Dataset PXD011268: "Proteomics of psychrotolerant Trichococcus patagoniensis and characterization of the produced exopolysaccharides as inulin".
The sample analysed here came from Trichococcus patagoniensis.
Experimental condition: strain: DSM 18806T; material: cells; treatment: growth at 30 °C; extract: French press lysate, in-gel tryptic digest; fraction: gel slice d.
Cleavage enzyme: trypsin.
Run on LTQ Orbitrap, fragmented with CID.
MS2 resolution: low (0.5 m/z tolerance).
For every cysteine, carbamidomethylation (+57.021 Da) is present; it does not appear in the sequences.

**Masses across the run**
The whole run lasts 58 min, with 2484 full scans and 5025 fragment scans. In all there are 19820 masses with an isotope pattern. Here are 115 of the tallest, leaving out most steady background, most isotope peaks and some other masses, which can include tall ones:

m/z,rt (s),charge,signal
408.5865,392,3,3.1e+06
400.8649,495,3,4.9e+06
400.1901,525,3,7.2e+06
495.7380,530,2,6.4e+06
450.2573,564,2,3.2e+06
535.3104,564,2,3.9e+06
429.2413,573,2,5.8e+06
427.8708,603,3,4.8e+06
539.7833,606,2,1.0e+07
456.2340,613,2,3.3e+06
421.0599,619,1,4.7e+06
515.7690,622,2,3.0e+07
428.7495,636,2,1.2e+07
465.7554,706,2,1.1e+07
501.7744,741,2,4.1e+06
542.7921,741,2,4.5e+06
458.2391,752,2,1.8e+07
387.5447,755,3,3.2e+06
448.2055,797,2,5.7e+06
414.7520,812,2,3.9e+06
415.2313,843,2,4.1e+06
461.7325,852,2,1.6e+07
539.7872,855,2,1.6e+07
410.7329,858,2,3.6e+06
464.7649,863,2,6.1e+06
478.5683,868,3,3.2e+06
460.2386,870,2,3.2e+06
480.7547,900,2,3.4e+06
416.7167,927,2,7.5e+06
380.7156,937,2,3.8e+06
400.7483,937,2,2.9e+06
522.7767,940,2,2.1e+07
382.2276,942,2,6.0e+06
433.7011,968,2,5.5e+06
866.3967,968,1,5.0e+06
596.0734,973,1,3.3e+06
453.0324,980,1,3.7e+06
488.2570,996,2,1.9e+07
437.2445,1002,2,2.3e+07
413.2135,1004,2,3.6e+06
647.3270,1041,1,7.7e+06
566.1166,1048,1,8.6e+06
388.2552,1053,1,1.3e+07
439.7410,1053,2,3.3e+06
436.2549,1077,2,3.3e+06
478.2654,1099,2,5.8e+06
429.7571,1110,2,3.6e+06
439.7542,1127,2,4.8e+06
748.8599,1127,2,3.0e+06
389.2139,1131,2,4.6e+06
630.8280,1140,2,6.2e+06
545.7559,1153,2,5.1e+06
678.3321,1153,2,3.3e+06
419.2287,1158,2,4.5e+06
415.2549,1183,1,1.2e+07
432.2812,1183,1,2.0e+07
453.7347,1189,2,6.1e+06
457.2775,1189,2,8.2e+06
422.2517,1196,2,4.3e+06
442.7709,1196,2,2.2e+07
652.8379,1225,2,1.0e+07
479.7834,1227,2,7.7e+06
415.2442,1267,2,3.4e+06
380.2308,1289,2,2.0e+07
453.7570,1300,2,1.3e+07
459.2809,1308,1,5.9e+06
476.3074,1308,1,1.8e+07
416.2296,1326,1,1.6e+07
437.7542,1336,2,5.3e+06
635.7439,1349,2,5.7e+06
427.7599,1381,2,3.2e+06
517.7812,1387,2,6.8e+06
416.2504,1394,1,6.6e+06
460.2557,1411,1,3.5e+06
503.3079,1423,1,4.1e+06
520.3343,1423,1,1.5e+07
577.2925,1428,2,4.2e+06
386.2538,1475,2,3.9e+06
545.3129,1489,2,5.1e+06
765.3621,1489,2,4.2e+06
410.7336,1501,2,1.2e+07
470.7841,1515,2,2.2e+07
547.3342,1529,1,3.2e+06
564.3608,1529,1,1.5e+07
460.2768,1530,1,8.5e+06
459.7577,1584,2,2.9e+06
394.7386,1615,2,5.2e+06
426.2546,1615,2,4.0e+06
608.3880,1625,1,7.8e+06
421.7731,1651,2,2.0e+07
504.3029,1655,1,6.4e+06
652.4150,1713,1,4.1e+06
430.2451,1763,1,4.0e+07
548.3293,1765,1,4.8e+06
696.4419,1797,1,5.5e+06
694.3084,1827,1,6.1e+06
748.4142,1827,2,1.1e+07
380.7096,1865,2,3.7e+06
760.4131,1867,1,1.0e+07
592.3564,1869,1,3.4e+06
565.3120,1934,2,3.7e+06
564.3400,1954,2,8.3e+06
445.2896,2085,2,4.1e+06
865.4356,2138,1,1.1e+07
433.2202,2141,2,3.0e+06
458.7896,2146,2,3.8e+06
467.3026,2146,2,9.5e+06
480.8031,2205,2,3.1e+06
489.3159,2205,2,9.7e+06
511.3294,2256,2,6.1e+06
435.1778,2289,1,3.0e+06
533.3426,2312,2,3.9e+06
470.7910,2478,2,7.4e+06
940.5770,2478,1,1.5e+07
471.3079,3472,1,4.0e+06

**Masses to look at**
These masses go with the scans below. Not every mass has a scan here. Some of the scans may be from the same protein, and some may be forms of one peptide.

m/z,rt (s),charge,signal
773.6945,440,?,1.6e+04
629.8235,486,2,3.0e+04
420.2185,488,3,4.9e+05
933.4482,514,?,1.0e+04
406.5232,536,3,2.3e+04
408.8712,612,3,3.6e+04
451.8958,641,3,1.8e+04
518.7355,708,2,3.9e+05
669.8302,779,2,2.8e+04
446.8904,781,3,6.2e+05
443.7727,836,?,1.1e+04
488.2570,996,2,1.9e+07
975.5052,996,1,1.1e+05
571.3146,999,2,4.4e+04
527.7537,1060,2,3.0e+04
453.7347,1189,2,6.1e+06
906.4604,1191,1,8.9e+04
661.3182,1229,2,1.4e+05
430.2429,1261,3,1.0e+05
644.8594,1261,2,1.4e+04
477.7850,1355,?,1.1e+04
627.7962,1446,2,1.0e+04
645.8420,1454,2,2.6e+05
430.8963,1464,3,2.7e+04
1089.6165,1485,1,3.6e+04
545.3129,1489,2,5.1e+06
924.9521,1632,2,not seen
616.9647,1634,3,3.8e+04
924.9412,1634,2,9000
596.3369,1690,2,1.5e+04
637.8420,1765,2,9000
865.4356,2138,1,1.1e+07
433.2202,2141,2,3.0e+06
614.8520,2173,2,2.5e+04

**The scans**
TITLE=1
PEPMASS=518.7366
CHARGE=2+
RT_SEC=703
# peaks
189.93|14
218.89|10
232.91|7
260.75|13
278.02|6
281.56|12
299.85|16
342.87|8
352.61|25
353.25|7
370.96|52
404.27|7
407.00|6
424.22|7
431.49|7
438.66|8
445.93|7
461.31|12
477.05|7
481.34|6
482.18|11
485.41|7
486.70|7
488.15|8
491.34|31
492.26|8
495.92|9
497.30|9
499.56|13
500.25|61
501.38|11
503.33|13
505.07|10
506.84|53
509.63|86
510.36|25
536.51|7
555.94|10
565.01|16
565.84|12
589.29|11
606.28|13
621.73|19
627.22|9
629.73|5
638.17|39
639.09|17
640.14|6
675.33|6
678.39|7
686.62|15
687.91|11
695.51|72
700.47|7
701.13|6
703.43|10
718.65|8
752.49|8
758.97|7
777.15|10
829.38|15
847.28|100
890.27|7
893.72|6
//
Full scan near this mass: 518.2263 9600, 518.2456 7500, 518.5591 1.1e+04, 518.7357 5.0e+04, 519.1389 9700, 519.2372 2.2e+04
Marked peaks: 488.15 (y4), 589.29 (y5), 847.28 (y7), 424.22 (y7 2+), 189.93 (b1), 777.15 (b6), 890.27 (b7), 700.47 (y6-H2O), 829.38 (y7-H2O), 509.63 (p-H2O 2+)
Best candidate: (ac)-M(ox)EETNNIK (prob. 0.70)

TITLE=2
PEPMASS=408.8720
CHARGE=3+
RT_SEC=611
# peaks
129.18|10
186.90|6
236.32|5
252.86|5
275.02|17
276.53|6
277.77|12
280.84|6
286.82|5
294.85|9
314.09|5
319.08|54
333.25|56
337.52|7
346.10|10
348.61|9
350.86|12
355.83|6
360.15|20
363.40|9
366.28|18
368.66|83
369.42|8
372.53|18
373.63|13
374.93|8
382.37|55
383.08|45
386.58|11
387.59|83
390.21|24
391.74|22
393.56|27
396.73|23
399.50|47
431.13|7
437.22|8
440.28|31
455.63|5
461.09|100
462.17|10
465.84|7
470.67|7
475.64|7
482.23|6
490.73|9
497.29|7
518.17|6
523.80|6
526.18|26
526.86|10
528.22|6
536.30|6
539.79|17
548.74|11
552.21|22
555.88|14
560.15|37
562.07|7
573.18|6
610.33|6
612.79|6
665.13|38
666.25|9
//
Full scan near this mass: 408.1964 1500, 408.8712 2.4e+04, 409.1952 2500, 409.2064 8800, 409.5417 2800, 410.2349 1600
Marked peaks: 275.02 (y2), 346.10 (y3), 461.09 (y4), 560.15 (y5), 465.84 (y8 2+), 552.21 (b4), 276.53 (b4 2+), 665.13 (b5), 333.25 (b5 2+), 382.37 (b6 2+), 440.28 (b7 2+), 475.64 (b8 2+), 539.79 (b9 2+), 462.17 (y4 isotope), 666.25 (b5 isotope)
Best candidate: M(ox)M(ox)KELVDAQK (prob. 0.99)

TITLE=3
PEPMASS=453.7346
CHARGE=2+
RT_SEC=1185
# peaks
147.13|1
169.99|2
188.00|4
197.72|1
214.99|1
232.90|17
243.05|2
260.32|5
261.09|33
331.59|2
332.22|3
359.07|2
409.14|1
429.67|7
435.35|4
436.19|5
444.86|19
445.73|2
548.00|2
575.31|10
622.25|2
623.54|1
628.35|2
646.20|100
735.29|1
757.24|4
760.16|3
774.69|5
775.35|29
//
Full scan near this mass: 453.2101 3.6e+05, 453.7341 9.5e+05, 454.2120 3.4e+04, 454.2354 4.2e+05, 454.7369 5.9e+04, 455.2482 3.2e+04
Marked peaks: 147.13 (y1), 260.32 (y2), 359.07 (y3), 575.31 (y5), 646.20 (y6), 775.35 (y7), 261.09 (b2), 332.22 (b3), 760.16 (b7), 757.24 (y7-H2O), 232.90 (a2), 444.86 (p-H2O 2+)
Best candidate: MEATDVIK (prob. 0.99)

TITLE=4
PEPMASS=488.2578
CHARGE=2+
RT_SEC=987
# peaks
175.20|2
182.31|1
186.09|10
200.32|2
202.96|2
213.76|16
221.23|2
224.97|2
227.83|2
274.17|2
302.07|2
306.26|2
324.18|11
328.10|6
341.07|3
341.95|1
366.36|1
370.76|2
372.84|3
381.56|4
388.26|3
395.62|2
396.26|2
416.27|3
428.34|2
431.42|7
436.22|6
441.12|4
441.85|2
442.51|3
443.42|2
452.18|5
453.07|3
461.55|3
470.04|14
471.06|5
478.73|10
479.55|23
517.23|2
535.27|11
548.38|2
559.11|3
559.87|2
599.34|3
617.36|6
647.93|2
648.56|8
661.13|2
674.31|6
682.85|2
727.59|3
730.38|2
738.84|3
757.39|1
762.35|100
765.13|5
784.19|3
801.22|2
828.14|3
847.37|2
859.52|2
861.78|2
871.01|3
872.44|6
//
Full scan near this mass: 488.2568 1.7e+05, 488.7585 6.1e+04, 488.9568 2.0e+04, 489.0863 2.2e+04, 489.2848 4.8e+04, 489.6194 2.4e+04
Marked peaks: 274.17 (y2), 388.26 (y3), 535.27 (y4), 648.56 (y5), 762.35 (y6), 328.10 (b3), 441.12 (b4), 801.22 (b7), 186.09 (a2), 674.31 (a6), 479.55 (p-H2O 2+)
Best candidate: NVNIM(ox)NVR (prob. 0.99)

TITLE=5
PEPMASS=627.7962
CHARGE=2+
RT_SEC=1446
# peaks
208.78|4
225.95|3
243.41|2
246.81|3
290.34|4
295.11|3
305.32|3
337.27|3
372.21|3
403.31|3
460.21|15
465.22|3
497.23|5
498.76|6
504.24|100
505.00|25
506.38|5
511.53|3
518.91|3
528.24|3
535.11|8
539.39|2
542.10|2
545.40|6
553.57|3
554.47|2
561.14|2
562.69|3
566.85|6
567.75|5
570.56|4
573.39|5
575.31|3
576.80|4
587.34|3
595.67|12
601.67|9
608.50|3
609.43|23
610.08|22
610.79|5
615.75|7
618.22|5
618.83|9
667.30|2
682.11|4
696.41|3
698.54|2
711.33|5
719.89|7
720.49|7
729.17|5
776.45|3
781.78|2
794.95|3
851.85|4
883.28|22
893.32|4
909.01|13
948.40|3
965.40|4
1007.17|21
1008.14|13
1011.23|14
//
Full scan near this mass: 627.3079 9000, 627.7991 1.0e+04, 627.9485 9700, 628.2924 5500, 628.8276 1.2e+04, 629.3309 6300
Marked peaks: 403.31 (y3), 460.21 (y4), 883.28 (y7), 1011.23 (y8), 372.21 (b3), 535.11 (b4), 682.11 (b5), 965.40 (b8), 225.95 (b2-H2O), 618.83 (p-H2O 2+)
Best candidate: NEQYM(ox)LGLDR (prob. 0.99)

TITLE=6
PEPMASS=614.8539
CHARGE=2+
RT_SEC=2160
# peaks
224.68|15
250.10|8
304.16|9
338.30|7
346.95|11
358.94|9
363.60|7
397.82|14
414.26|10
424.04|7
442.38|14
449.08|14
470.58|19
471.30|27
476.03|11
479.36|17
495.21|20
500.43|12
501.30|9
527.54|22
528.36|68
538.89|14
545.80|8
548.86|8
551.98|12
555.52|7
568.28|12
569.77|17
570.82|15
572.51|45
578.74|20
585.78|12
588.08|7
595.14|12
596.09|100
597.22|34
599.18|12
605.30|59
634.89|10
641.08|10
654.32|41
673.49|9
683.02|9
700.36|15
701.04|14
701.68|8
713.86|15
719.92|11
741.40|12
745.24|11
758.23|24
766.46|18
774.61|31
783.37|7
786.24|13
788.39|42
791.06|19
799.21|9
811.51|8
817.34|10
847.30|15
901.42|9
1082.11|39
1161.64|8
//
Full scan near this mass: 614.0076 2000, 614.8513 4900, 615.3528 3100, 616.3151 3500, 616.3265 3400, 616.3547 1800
Marked peaks: 471.30 (y4), 528.36 (y5), 788.39 (y7), 901.42 (y8), 588.08 (b5), 758.23 (b7)
Best candidate: IDVLM(ox)LGPQVK (prob. 0.99)

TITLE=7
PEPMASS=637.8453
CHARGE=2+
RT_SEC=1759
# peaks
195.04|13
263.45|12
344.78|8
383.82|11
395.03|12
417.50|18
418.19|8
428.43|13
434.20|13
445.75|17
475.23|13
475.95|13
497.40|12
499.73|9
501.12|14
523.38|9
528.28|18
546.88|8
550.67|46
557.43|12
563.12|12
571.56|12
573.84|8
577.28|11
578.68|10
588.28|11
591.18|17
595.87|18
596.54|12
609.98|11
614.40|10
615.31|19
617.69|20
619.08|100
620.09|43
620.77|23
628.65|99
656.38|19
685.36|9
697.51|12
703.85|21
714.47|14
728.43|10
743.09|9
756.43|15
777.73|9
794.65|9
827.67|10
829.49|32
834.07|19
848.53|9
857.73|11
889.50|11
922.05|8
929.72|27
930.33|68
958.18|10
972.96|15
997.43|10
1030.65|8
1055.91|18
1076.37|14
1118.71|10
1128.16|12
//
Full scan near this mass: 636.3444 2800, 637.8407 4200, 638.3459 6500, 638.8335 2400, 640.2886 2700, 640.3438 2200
Marked peaks: 501.12 (y5), 829.49 (y9), 930.33 (y10), 550.67 (y12-H2O 2+), 628.65 (p-H2O 2+)
Best candidate: GVGMTGEAAAGLIK (prob. 0.90)

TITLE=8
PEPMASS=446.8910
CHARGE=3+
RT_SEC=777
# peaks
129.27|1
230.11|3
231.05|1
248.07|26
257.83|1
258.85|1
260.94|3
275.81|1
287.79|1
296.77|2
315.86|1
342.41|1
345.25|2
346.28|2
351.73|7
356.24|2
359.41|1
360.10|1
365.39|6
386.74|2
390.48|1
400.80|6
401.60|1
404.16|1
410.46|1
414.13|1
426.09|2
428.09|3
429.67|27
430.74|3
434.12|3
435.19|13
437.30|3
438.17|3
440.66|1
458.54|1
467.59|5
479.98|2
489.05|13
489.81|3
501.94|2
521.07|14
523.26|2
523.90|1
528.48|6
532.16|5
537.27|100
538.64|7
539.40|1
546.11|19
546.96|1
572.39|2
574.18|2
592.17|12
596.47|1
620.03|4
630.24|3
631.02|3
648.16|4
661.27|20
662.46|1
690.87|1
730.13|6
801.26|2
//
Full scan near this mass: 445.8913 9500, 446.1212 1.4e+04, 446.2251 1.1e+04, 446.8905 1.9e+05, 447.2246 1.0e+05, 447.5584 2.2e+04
Marked peaks: 248.07 (y2), 521.07 (y5), 592.17 (y6), 467.59 (y9 2+), 532.16 (y10 2+), 648.16 (b5), 489.05 (b9 2+), 546.11 (b10 2+), 230.11 (y2-H2O), 630.24 (b5-H2O), 537.27 (b10-H2O 2+), 429.67 (b8-NH3 2+ or b8-H2O 2+)
Best candidate: QFEDKVAGTDTK (prob. 0.99)

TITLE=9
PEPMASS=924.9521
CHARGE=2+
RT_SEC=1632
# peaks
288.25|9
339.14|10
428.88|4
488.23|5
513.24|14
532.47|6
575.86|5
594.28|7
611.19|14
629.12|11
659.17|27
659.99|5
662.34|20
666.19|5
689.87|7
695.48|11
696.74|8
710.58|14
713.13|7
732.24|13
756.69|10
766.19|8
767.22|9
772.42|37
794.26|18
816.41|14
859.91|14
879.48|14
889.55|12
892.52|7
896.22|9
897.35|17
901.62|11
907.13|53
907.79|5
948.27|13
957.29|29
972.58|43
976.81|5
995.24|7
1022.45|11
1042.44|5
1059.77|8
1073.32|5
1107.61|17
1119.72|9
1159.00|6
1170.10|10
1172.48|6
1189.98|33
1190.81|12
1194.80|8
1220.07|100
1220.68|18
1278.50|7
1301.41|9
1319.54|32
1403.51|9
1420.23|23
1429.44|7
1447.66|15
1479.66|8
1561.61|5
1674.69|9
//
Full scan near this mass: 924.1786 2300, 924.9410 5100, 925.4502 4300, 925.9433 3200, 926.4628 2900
Marked peaks: 288.25 (y2), 659.17 (y5), 772.42 (y6), 901.62 (y7), 972.58 (y8), 1119.72 (y9), 1220.68 (y10), 629.12 (b6), 948.27 (b9), 1447.66 (b13), 1561.61 (b14), 1674.69 (b15), 611.19 (b6-H2O), 713.13 (b7-NH3), 1172.48 (b11-H2O), 1301.41 (b12-H2O), 1429.44 (b13-H2O), 513.24 (b5-NH3 or y4-NH3), 1319.54 (y11 or b12), 659.99 (y5 isotope)
Best candidate: DQGQTVTM(ox)AEIEQNIR (prob. 0.90)

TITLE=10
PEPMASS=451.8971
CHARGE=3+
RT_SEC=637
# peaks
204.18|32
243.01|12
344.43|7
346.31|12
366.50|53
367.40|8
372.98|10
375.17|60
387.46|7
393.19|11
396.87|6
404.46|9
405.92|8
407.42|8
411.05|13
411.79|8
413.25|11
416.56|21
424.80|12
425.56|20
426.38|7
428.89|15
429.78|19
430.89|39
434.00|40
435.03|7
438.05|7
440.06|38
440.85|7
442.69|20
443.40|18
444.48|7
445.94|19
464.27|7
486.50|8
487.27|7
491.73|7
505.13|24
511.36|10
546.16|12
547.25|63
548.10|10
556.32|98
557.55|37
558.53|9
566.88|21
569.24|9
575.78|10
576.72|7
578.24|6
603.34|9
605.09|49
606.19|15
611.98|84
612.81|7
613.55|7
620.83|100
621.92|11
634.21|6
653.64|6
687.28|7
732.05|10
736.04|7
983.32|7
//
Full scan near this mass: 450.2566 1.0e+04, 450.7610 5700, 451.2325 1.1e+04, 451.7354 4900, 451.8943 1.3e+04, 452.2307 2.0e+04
Marked peaks: 204.18 (y2), 505.13 (y5), 375.17 (y7 2+), 983.32 (y9), 556.32 (y10 2+), 620.83 (y11 2+), 243.01 (b2), 605.09 (b5), 425.56 (b7 2+), 511.36 (b9 2+), 575.78 (b10 2+), 634.21 (y6-H2O), 566.88 (b10-H2O 2+), 445.94 (p-H2O 3+), 606.19 (b5 isotope)
Best candidate: IEKAYPM(ox)TAEGK (prob. 0.99)

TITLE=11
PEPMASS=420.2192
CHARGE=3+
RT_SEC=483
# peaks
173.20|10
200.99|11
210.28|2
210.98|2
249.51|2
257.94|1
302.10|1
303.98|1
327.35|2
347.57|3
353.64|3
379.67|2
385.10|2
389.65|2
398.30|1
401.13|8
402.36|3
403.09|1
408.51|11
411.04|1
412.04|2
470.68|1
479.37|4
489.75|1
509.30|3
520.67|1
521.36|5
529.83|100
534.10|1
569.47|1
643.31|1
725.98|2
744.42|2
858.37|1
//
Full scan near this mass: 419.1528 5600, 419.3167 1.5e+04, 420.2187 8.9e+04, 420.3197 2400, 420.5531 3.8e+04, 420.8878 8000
Marked peaks: 401.13 (y3), 379.67 (y6 2+), 479.37 (y8 2+), 529.83 (y9 2+), 353.64 (y9 3+), 200.99 (b2), 744.42 (b7), 412.04 (b4-H2O), 173.20 (a2)
Best candidate: SITQADKNPER (prob. 0.99)

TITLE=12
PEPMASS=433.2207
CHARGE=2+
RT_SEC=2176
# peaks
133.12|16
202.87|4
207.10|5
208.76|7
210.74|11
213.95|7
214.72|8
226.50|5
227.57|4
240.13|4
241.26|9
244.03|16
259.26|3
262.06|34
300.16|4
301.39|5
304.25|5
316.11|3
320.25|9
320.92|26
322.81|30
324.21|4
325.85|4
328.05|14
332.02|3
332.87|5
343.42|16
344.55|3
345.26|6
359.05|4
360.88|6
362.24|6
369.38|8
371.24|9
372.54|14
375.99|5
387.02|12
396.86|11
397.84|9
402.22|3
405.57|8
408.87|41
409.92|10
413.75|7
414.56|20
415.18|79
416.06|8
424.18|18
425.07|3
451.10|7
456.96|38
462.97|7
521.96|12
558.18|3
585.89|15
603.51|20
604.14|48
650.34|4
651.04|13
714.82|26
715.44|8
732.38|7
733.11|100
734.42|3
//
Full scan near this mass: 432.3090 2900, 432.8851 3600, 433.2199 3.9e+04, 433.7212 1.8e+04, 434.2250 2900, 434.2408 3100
Marked peaks: 262.06 (y2), 408.87 (y3), 521.96 (y4), 651.04 (y5), 456.96 (b4), 604.14 (b5), 733.11 (b6), 325.85 (b3-H2O), 424.18 (p-H2O 2+), 409.92 (y3 isotope)
Best candidate: TIELFEN (prob. 0.90)

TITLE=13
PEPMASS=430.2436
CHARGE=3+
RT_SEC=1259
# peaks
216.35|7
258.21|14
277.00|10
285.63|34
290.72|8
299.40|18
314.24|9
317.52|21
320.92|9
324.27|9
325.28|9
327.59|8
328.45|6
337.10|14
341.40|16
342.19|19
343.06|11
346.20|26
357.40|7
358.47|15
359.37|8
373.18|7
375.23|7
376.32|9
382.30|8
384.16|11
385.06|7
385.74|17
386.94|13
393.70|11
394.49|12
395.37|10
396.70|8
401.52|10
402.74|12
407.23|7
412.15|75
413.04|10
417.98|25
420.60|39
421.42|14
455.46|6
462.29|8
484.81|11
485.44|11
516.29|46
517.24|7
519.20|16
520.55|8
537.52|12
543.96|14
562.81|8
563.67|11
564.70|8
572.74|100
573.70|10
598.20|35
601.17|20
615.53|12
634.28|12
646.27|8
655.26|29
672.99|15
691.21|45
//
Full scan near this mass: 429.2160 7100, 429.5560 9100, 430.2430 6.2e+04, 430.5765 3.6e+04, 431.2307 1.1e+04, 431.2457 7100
Marked peaks: 375.23 (y3), 462.29 (y4), 519.20 (y5), 634.28 (y6), 317.52 (y6 2+), 691.21 (y7), 346.20 (y7 2+), 402.74 (y8 2+), 516.29 (y10 2+), 572.74 (y11 2+), 601.17 (y12 2+), 598.20 (b6), 655.26 (b7), 385.74 (b8 2+)
Best candidate: SGIKVLGN(deam)GSVEK (prob. 0.98)

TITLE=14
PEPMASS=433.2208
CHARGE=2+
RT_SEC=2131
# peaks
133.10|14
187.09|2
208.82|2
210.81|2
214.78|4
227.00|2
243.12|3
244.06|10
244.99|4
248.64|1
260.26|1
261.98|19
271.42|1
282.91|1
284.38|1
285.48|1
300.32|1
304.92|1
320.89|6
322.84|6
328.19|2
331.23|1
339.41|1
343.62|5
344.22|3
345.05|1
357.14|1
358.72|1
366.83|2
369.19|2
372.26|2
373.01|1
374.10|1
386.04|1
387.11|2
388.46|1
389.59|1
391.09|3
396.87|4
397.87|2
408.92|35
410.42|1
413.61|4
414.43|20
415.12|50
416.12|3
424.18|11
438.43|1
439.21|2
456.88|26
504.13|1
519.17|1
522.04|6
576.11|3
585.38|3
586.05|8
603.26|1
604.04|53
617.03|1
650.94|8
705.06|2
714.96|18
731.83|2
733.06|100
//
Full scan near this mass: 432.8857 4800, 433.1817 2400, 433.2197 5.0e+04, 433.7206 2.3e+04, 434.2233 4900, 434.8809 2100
Same precursor as scan 12. Shared peaks include scan 12's b4, b5, b6, y2, y3, y4 and y5.
Marked peaks: 261.98 (y2), 408.92 (y3), 522.04 (y4), 650.94 (y5), 214.78 (b2), 456.88 (b4), 604.04 (b5), 733.06 (b6), 586.05 (b5-H2O), 714.96 (b6-H2O), 576.11 (a5), 705.06 (a6), 424.18 (p-H2O 2+)
Best candidate: TIELFEN (prob. 0.98)

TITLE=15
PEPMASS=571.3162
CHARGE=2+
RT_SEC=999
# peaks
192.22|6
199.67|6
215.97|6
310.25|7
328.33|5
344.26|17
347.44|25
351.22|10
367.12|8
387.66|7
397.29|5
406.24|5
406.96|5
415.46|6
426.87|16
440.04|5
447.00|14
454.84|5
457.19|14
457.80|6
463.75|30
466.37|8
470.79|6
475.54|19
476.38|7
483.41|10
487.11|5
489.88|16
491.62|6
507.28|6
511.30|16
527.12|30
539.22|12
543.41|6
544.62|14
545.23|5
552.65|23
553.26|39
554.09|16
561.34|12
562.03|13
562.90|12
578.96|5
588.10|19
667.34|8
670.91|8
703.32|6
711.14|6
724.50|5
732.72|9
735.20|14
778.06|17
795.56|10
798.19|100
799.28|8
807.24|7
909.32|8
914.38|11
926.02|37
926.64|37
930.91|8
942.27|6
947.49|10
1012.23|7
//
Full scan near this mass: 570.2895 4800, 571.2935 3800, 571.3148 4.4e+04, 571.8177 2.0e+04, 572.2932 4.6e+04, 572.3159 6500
Marked peaks: 347.44 (y3), 475.54 (y4), 351.22 (y6 2+), 798.19 (y7), 926.64 (y8), 463.75 (y8 2+), 344.26 (b3), 667.34 (b6), 795.56 (b7), 476.38 (y4 isotope), 799.28 (y7 isotope)
Best candidate: SQQPILQAEK (prob. 0.99)

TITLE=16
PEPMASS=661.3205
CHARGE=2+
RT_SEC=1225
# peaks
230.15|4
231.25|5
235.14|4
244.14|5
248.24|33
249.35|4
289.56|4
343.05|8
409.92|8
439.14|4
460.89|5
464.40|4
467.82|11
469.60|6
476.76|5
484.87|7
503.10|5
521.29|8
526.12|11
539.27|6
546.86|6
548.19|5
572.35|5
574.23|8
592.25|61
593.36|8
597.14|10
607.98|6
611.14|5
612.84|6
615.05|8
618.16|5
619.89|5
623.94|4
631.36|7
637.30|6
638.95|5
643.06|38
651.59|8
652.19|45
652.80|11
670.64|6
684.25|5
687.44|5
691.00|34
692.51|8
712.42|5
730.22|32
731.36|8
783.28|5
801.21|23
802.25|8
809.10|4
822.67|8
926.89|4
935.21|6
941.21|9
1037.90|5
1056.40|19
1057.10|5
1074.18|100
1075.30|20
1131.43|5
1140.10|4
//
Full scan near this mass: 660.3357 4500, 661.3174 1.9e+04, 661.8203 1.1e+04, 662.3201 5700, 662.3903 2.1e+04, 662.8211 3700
Relative to scan 8, this peptide measures about 17.02 Da lighter. The peaks in common include scan 8's y2, y5, y6 and y9 2+. Shifted by that mass: that scan's b5 to 631.36.
Marked peaks: 248.24 (y2), 521.29 (y5), 592.25 (y6), 691.00 (y7), 467.82 (y9 2+), 631.36 (b5), 730.22 (b6), 801.21 (b7), 1074.18 (b10), 574.23 (y6-H2O), 783.28 (b7-H2O), 941.21 (b9-H2O), 1056.40 (b10-H2O), 652.19 (p-H2O 2+), 593.36 (y6 isotope), 731.36 (b6 isotope), 802.25 (b7 isotope), 1075.30 (b10 isotope)
Best candidate: (pyro)-QFEDKVAGTDTK (prob. 0.99)

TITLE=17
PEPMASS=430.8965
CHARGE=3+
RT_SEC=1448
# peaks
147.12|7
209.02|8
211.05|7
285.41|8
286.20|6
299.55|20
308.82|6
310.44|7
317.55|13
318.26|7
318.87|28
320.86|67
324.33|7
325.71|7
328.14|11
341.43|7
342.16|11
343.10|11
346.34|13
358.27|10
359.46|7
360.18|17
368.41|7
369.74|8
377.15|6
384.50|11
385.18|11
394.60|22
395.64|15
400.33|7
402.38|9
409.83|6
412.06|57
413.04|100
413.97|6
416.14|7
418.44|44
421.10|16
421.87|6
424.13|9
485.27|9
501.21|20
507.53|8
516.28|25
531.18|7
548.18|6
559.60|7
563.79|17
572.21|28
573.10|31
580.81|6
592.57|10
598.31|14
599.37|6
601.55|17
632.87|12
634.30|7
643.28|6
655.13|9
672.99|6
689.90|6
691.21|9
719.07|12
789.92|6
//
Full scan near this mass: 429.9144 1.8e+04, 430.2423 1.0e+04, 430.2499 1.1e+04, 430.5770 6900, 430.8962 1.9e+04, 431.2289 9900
Marked peaks: 147.12 (y1), 501.21 (y5), 572.21 (y6), 643.28 (y7), 719.07 (b8), 360.18 (b8 2+), 516.28 (b12 2+), 573.10 (b13 2+), 412.06 (y4-H2O), 563.79 (b13-H2O 2+)
Best candidate: GVGM(ox)TGEAAAGLIK (prob. 0.90)

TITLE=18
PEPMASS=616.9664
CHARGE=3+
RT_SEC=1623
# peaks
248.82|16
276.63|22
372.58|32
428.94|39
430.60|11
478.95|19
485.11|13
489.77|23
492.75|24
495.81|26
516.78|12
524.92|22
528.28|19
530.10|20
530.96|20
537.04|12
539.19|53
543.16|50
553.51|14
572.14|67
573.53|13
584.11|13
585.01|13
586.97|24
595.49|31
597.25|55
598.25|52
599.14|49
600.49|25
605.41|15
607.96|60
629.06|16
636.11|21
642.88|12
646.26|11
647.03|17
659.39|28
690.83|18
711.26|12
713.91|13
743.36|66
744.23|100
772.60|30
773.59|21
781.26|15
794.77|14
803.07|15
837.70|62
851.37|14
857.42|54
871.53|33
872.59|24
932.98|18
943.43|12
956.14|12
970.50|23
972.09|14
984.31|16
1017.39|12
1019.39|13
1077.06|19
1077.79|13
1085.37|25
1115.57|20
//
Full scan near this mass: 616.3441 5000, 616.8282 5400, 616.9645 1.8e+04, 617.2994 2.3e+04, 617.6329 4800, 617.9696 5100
Marked peaks: 659.39 (y5), 772.60 (y6), 711.26 (y12 2+), 539.19 (b10 2+), 781.26 (b14 2+), 837.70 (b15 2+), 586.97 (b11-H2O 2+)
Best candidate: DQGQTVTM(ox)AEIEQNIR (prob. 0.90)

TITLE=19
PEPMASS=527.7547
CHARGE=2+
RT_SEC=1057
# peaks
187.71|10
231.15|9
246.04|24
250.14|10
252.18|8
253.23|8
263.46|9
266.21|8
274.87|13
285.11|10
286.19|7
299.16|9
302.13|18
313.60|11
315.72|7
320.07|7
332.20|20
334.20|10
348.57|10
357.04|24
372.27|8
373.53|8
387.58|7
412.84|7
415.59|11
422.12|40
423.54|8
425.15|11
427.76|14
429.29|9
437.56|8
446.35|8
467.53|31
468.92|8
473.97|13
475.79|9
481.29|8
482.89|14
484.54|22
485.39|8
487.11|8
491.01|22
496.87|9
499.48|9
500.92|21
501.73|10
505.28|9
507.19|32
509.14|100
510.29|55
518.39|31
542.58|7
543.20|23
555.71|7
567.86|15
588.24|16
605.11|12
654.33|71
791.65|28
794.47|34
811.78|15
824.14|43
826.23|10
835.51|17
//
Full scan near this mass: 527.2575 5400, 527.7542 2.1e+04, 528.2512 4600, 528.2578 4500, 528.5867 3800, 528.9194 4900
Marked peaks: 507.19 (y4), 654.33 (y5), 824.14 (y7), 412.84 (y7 2+), 231.15 (b2), 302.13 (b3), 605.11 (b6), 518.39 (p-H2O 2+)
Best candidate: TEAVFGQM(ox)R (prob. 0.98)

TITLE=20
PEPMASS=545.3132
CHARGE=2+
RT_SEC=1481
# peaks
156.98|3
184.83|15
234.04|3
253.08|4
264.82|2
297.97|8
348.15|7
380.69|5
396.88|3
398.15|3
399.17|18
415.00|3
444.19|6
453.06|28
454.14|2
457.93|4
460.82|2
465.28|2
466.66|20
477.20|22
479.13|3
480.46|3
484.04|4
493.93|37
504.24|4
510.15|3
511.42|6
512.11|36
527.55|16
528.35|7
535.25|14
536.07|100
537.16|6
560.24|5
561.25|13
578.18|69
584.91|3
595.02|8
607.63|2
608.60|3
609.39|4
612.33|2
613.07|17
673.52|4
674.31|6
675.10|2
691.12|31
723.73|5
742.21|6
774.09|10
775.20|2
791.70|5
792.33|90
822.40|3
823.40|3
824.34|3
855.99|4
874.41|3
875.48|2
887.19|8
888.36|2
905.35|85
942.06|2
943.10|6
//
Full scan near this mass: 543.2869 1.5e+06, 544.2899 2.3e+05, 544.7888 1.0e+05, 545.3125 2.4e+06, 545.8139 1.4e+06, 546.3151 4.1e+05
Marked peaks: 234.04 (y2), 348.15 (y3), 477.20 (y4), 578.18 (y5), 691.12 (y6), 792.33 (y7), 905.35 (y8), 453.06 (y8 2+), 184.83 (b2), 297.97 (b3), 399.17 (b4), 512.11 (b5), 613.07 (b6), 742.21 (b7), 560.24 (y5-H2O), 561.25 (y5-NH3), 156.98 (a2), 536.07 (p-H2O 2+)
Best candidate: AIITLTENSK (prob. 0.99)

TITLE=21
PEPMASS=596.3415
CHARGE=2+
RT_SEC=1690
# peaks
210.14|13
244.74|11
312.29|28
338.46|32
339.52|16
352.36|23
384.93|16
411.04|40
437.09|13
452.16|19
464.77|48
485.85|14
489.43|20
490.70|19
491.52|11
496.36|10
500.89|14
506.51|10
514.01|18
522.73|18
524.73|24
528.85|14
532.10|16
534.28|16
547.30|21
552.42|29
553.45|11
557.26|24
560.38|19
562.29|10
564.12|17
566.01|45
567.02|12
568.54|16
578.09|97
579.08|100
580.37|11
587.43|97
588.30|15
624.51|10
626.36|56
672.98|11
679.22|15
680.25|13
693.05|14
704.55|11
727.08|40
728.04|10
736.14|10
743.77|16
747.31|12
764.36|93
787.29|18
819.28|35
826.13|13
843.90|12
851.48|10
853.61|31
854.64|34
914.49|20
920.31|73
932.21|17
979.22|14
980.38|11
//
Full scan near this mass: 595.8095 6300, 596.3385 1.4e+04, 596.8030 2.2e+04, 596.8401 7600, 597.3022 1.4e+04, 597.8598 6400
Marked peaks: 464.77 (y4), 566.01 (y5), 679.22 (y6), 979.22 (y9), 626.36 (b6), 727.08 (b7), 587.43 (p-H2O 2+), 567.02 (y5 isotope), 728.04 (b7 isotope), 980.38 (y9 isotope)
Best candidate: VLKTALTLM(ox)GE (prob. 0.98)

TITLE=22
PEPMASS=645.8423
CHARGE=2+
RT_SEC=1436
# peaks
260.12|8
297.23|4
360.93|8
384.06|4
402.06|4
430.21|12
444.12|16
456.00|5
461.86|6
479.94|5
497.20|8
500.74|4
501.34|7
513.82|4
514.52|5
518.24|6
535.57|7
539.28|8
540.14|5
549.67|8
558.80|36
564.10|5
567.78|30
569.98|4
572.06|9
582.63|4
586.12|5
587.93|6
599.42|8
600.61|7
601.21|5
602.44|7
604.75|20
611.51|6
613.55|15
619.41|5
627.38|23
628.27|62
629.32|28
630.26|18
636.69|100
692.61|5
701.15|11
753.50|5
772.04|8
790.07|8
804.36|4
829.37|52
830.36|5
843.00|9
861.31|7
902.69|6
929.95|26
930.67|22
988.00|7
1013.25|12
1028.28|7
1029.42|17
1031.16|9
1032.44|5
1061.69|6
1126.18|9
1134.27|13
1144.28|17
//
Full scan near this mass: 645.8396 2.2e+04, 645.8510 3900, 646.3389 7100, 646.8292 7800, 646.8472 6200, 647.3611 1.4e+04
Marked peaks: 260.12 (y2), 430.21 (y4), 572.06 (y6), 829.37 (y9), 539.28 (y11 2+), 1134.27 (y12), 567.78 (y12 2+), 360.93 (b4), 461.86 (b5), 790.07 (b9), 861.31 (b10), 1031.16 (b12), 1144.28 (b13), 558.80 (y12-H2O 2+), 444.12 (b5-H2O), 701.15 (b8-H2O), 843.00 (b10-H2O), 1013.25 (b12-H2O), 1126.18 (b13-H2O), 772.04 (b9-H2O or y8), 636.69 (p-H2O 2+), 830.36 (y9 isotope)
Best candidate: GVGM(ox)TGEAAAGLIK (prob. 0.99)

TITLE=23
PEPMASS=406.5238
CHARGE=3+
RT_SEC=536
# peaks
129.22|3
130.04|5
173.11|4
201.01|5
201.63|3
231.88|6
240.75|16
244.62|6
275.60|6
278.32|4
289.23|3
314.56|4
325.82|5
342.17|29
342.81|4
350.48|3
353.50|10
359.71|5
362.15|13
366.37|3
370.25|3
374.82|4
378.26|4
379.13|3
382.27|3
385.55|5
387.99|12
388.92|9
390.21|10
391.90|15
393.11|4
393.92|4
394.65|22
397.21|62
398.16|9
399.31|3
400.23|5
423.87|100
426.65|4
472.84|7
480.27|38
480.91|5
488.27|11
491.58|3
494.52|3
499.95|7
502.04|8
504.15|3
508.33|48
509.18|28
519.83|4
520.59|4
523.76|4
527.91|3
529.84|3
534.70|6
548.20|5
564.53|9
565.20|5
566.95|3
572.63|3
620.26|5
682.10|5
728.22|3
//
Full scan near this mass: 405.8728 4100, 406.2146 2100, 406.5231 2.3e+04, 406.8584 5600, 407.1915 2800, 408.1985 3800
Marked peaks: no ion series assigned
Best candidate: no peptide assigned

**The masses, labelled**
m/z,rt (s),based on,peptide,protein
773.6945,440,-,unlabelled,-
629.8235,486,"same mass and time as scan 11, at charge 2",SITQADKNPER,Uncharacterized protein YpmB (A0A2T5ILM2)
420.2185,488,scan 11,SITQADKNPER,Uncharacterized protein YpmB (A0A2T5ILM2)
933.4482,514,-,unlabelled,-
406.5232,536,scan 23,unlabelled,-
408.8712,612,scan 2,M(ox)M(ox)KELVDAQK,Putative membrane-anchored protein (A0A2T5III2)
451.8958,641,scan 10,IEKAYPM(ox)TAEGK,greA
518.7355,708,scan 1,(ac)-M(ox)EETNNIK (uncertain),"Putative membrane-anchored protein (A0A2T5III2), if the peptide is right"
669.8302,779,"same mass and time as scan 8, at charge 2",QFEDKVAGTDTK,PTS system cellobiose-specific IIB component (A0A2T5IDC5)
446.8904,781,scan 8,QFEDKVAGTDTK,PTS system cellobiose-specific IIB component (A0A2T5IDC5)
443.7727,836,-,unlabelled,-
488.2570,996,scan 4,NVNIM(ox)NVR,rplW
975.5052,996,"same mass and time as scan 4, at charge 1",NVNIM(ox)NVR,rplW
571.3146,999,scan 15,SQQPILQAEK,Uncharacterized protein YpmB (A0A2T5ILM2)
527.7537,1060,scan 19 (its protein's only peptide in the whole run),TEAVFGQM(ox)R,DNA helicase/exodeoxyribonuclease V subunit B (A0A2T5IL00) (rests on one peptide)
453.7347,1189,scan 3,MEATDVIK,rplW
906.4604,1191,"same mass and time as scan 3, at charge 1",MEATDVIK,rplW
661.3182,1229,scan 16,(pyro)-QFEDKVAGTDTK,PTS system cellobiose-specific IIB component (A0A2T5IDC5)
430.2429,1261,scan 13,SGIKVLGN(deam)GSVEK,rplO
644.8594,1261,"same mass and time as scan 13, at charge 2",SGIKVLGN(deam)GSVEK,rplO
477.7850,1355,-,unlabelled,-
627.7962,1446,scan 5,NEQYM(ox)LGLDR,Putative membrane-anchored protein (A0A2T5III2)
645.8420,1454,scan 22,GVGM(ox)TGEAAAGLIK,V/A-type H+-transporting ATPase subunit K (A0A2T5IRF5)
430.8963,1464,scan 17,GVGM(ox)TGEAAAGLIK,V/A-type H+-transporting ATPase subunit K (A0A2T5IRF5)
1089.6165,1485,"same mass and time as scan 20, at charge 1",AIITLTENSK,rplW
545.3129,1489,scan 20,AIITLTENSK,rplW
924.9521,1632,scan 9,DQGQTVTM(ox)AEIEQNIR,Carbamoyl-phosphate synthase large subunit (A0A2T5IIM5)
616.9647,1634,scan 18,DQGQTVTM(ox)AEIEQNIR,Carbamoyl-phosphate synthase large subunit (A0A2T5IIM5)
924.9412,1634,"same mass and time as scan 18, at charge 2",DQGQTVTM(ox)AEIEQNIR,Carbamoyl-phosphate synthase large subunit (A0A2T5IIM5)
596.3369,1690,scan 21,VLKTALTLM(ox)GE,PTS system cellobiose-specific IIB component (A0A2T5IDC5)
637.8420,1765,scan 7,GVGMTGEAAAGLIK,V/A-type H+-transporting ATPase subunit K (A0A2T5IRF5)
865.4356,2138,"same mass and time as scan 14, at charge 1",TIELFEN,rplW
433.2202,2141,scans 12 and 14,TIELFEN,rplW
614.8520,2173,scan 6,IDVLM(ox)LGPQVK,PTS system cellobiose-specific IIB component (A0A2T5IDC5)

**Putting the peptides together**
- Scans 2 and 5: 2 peptides of Putative membrane-anchored protein (C8U37_1138, A0A2T5III2). These scans cover residues 25-34 and 53-62 of its 228 residues. Scan 1 may belong here too.
- Scans 3, 4, 12, 14 and 20: 4 peptides of Large ribosomal subunit protein uL23 (rplW, A0A2T5IPA0). These scans cover residues 1-8, 52-59 and 78-94 of its 94 residues.
- Scans 6, 8, 16 and 21: 3 peptides of PTS system cellobiose-specific IIB component (C8U37_12055, A0A2T5IDC5). These scans cover residues 53-63, 68-79 and 96-106 of its 106 residues.
- Scans 11 and 15: 2 peptides of Uncharacterized protein YpmB (C8U37_10781, A0A2T5ILM2). These scans cover residues 27-36 and 103-113 of its 158 residues.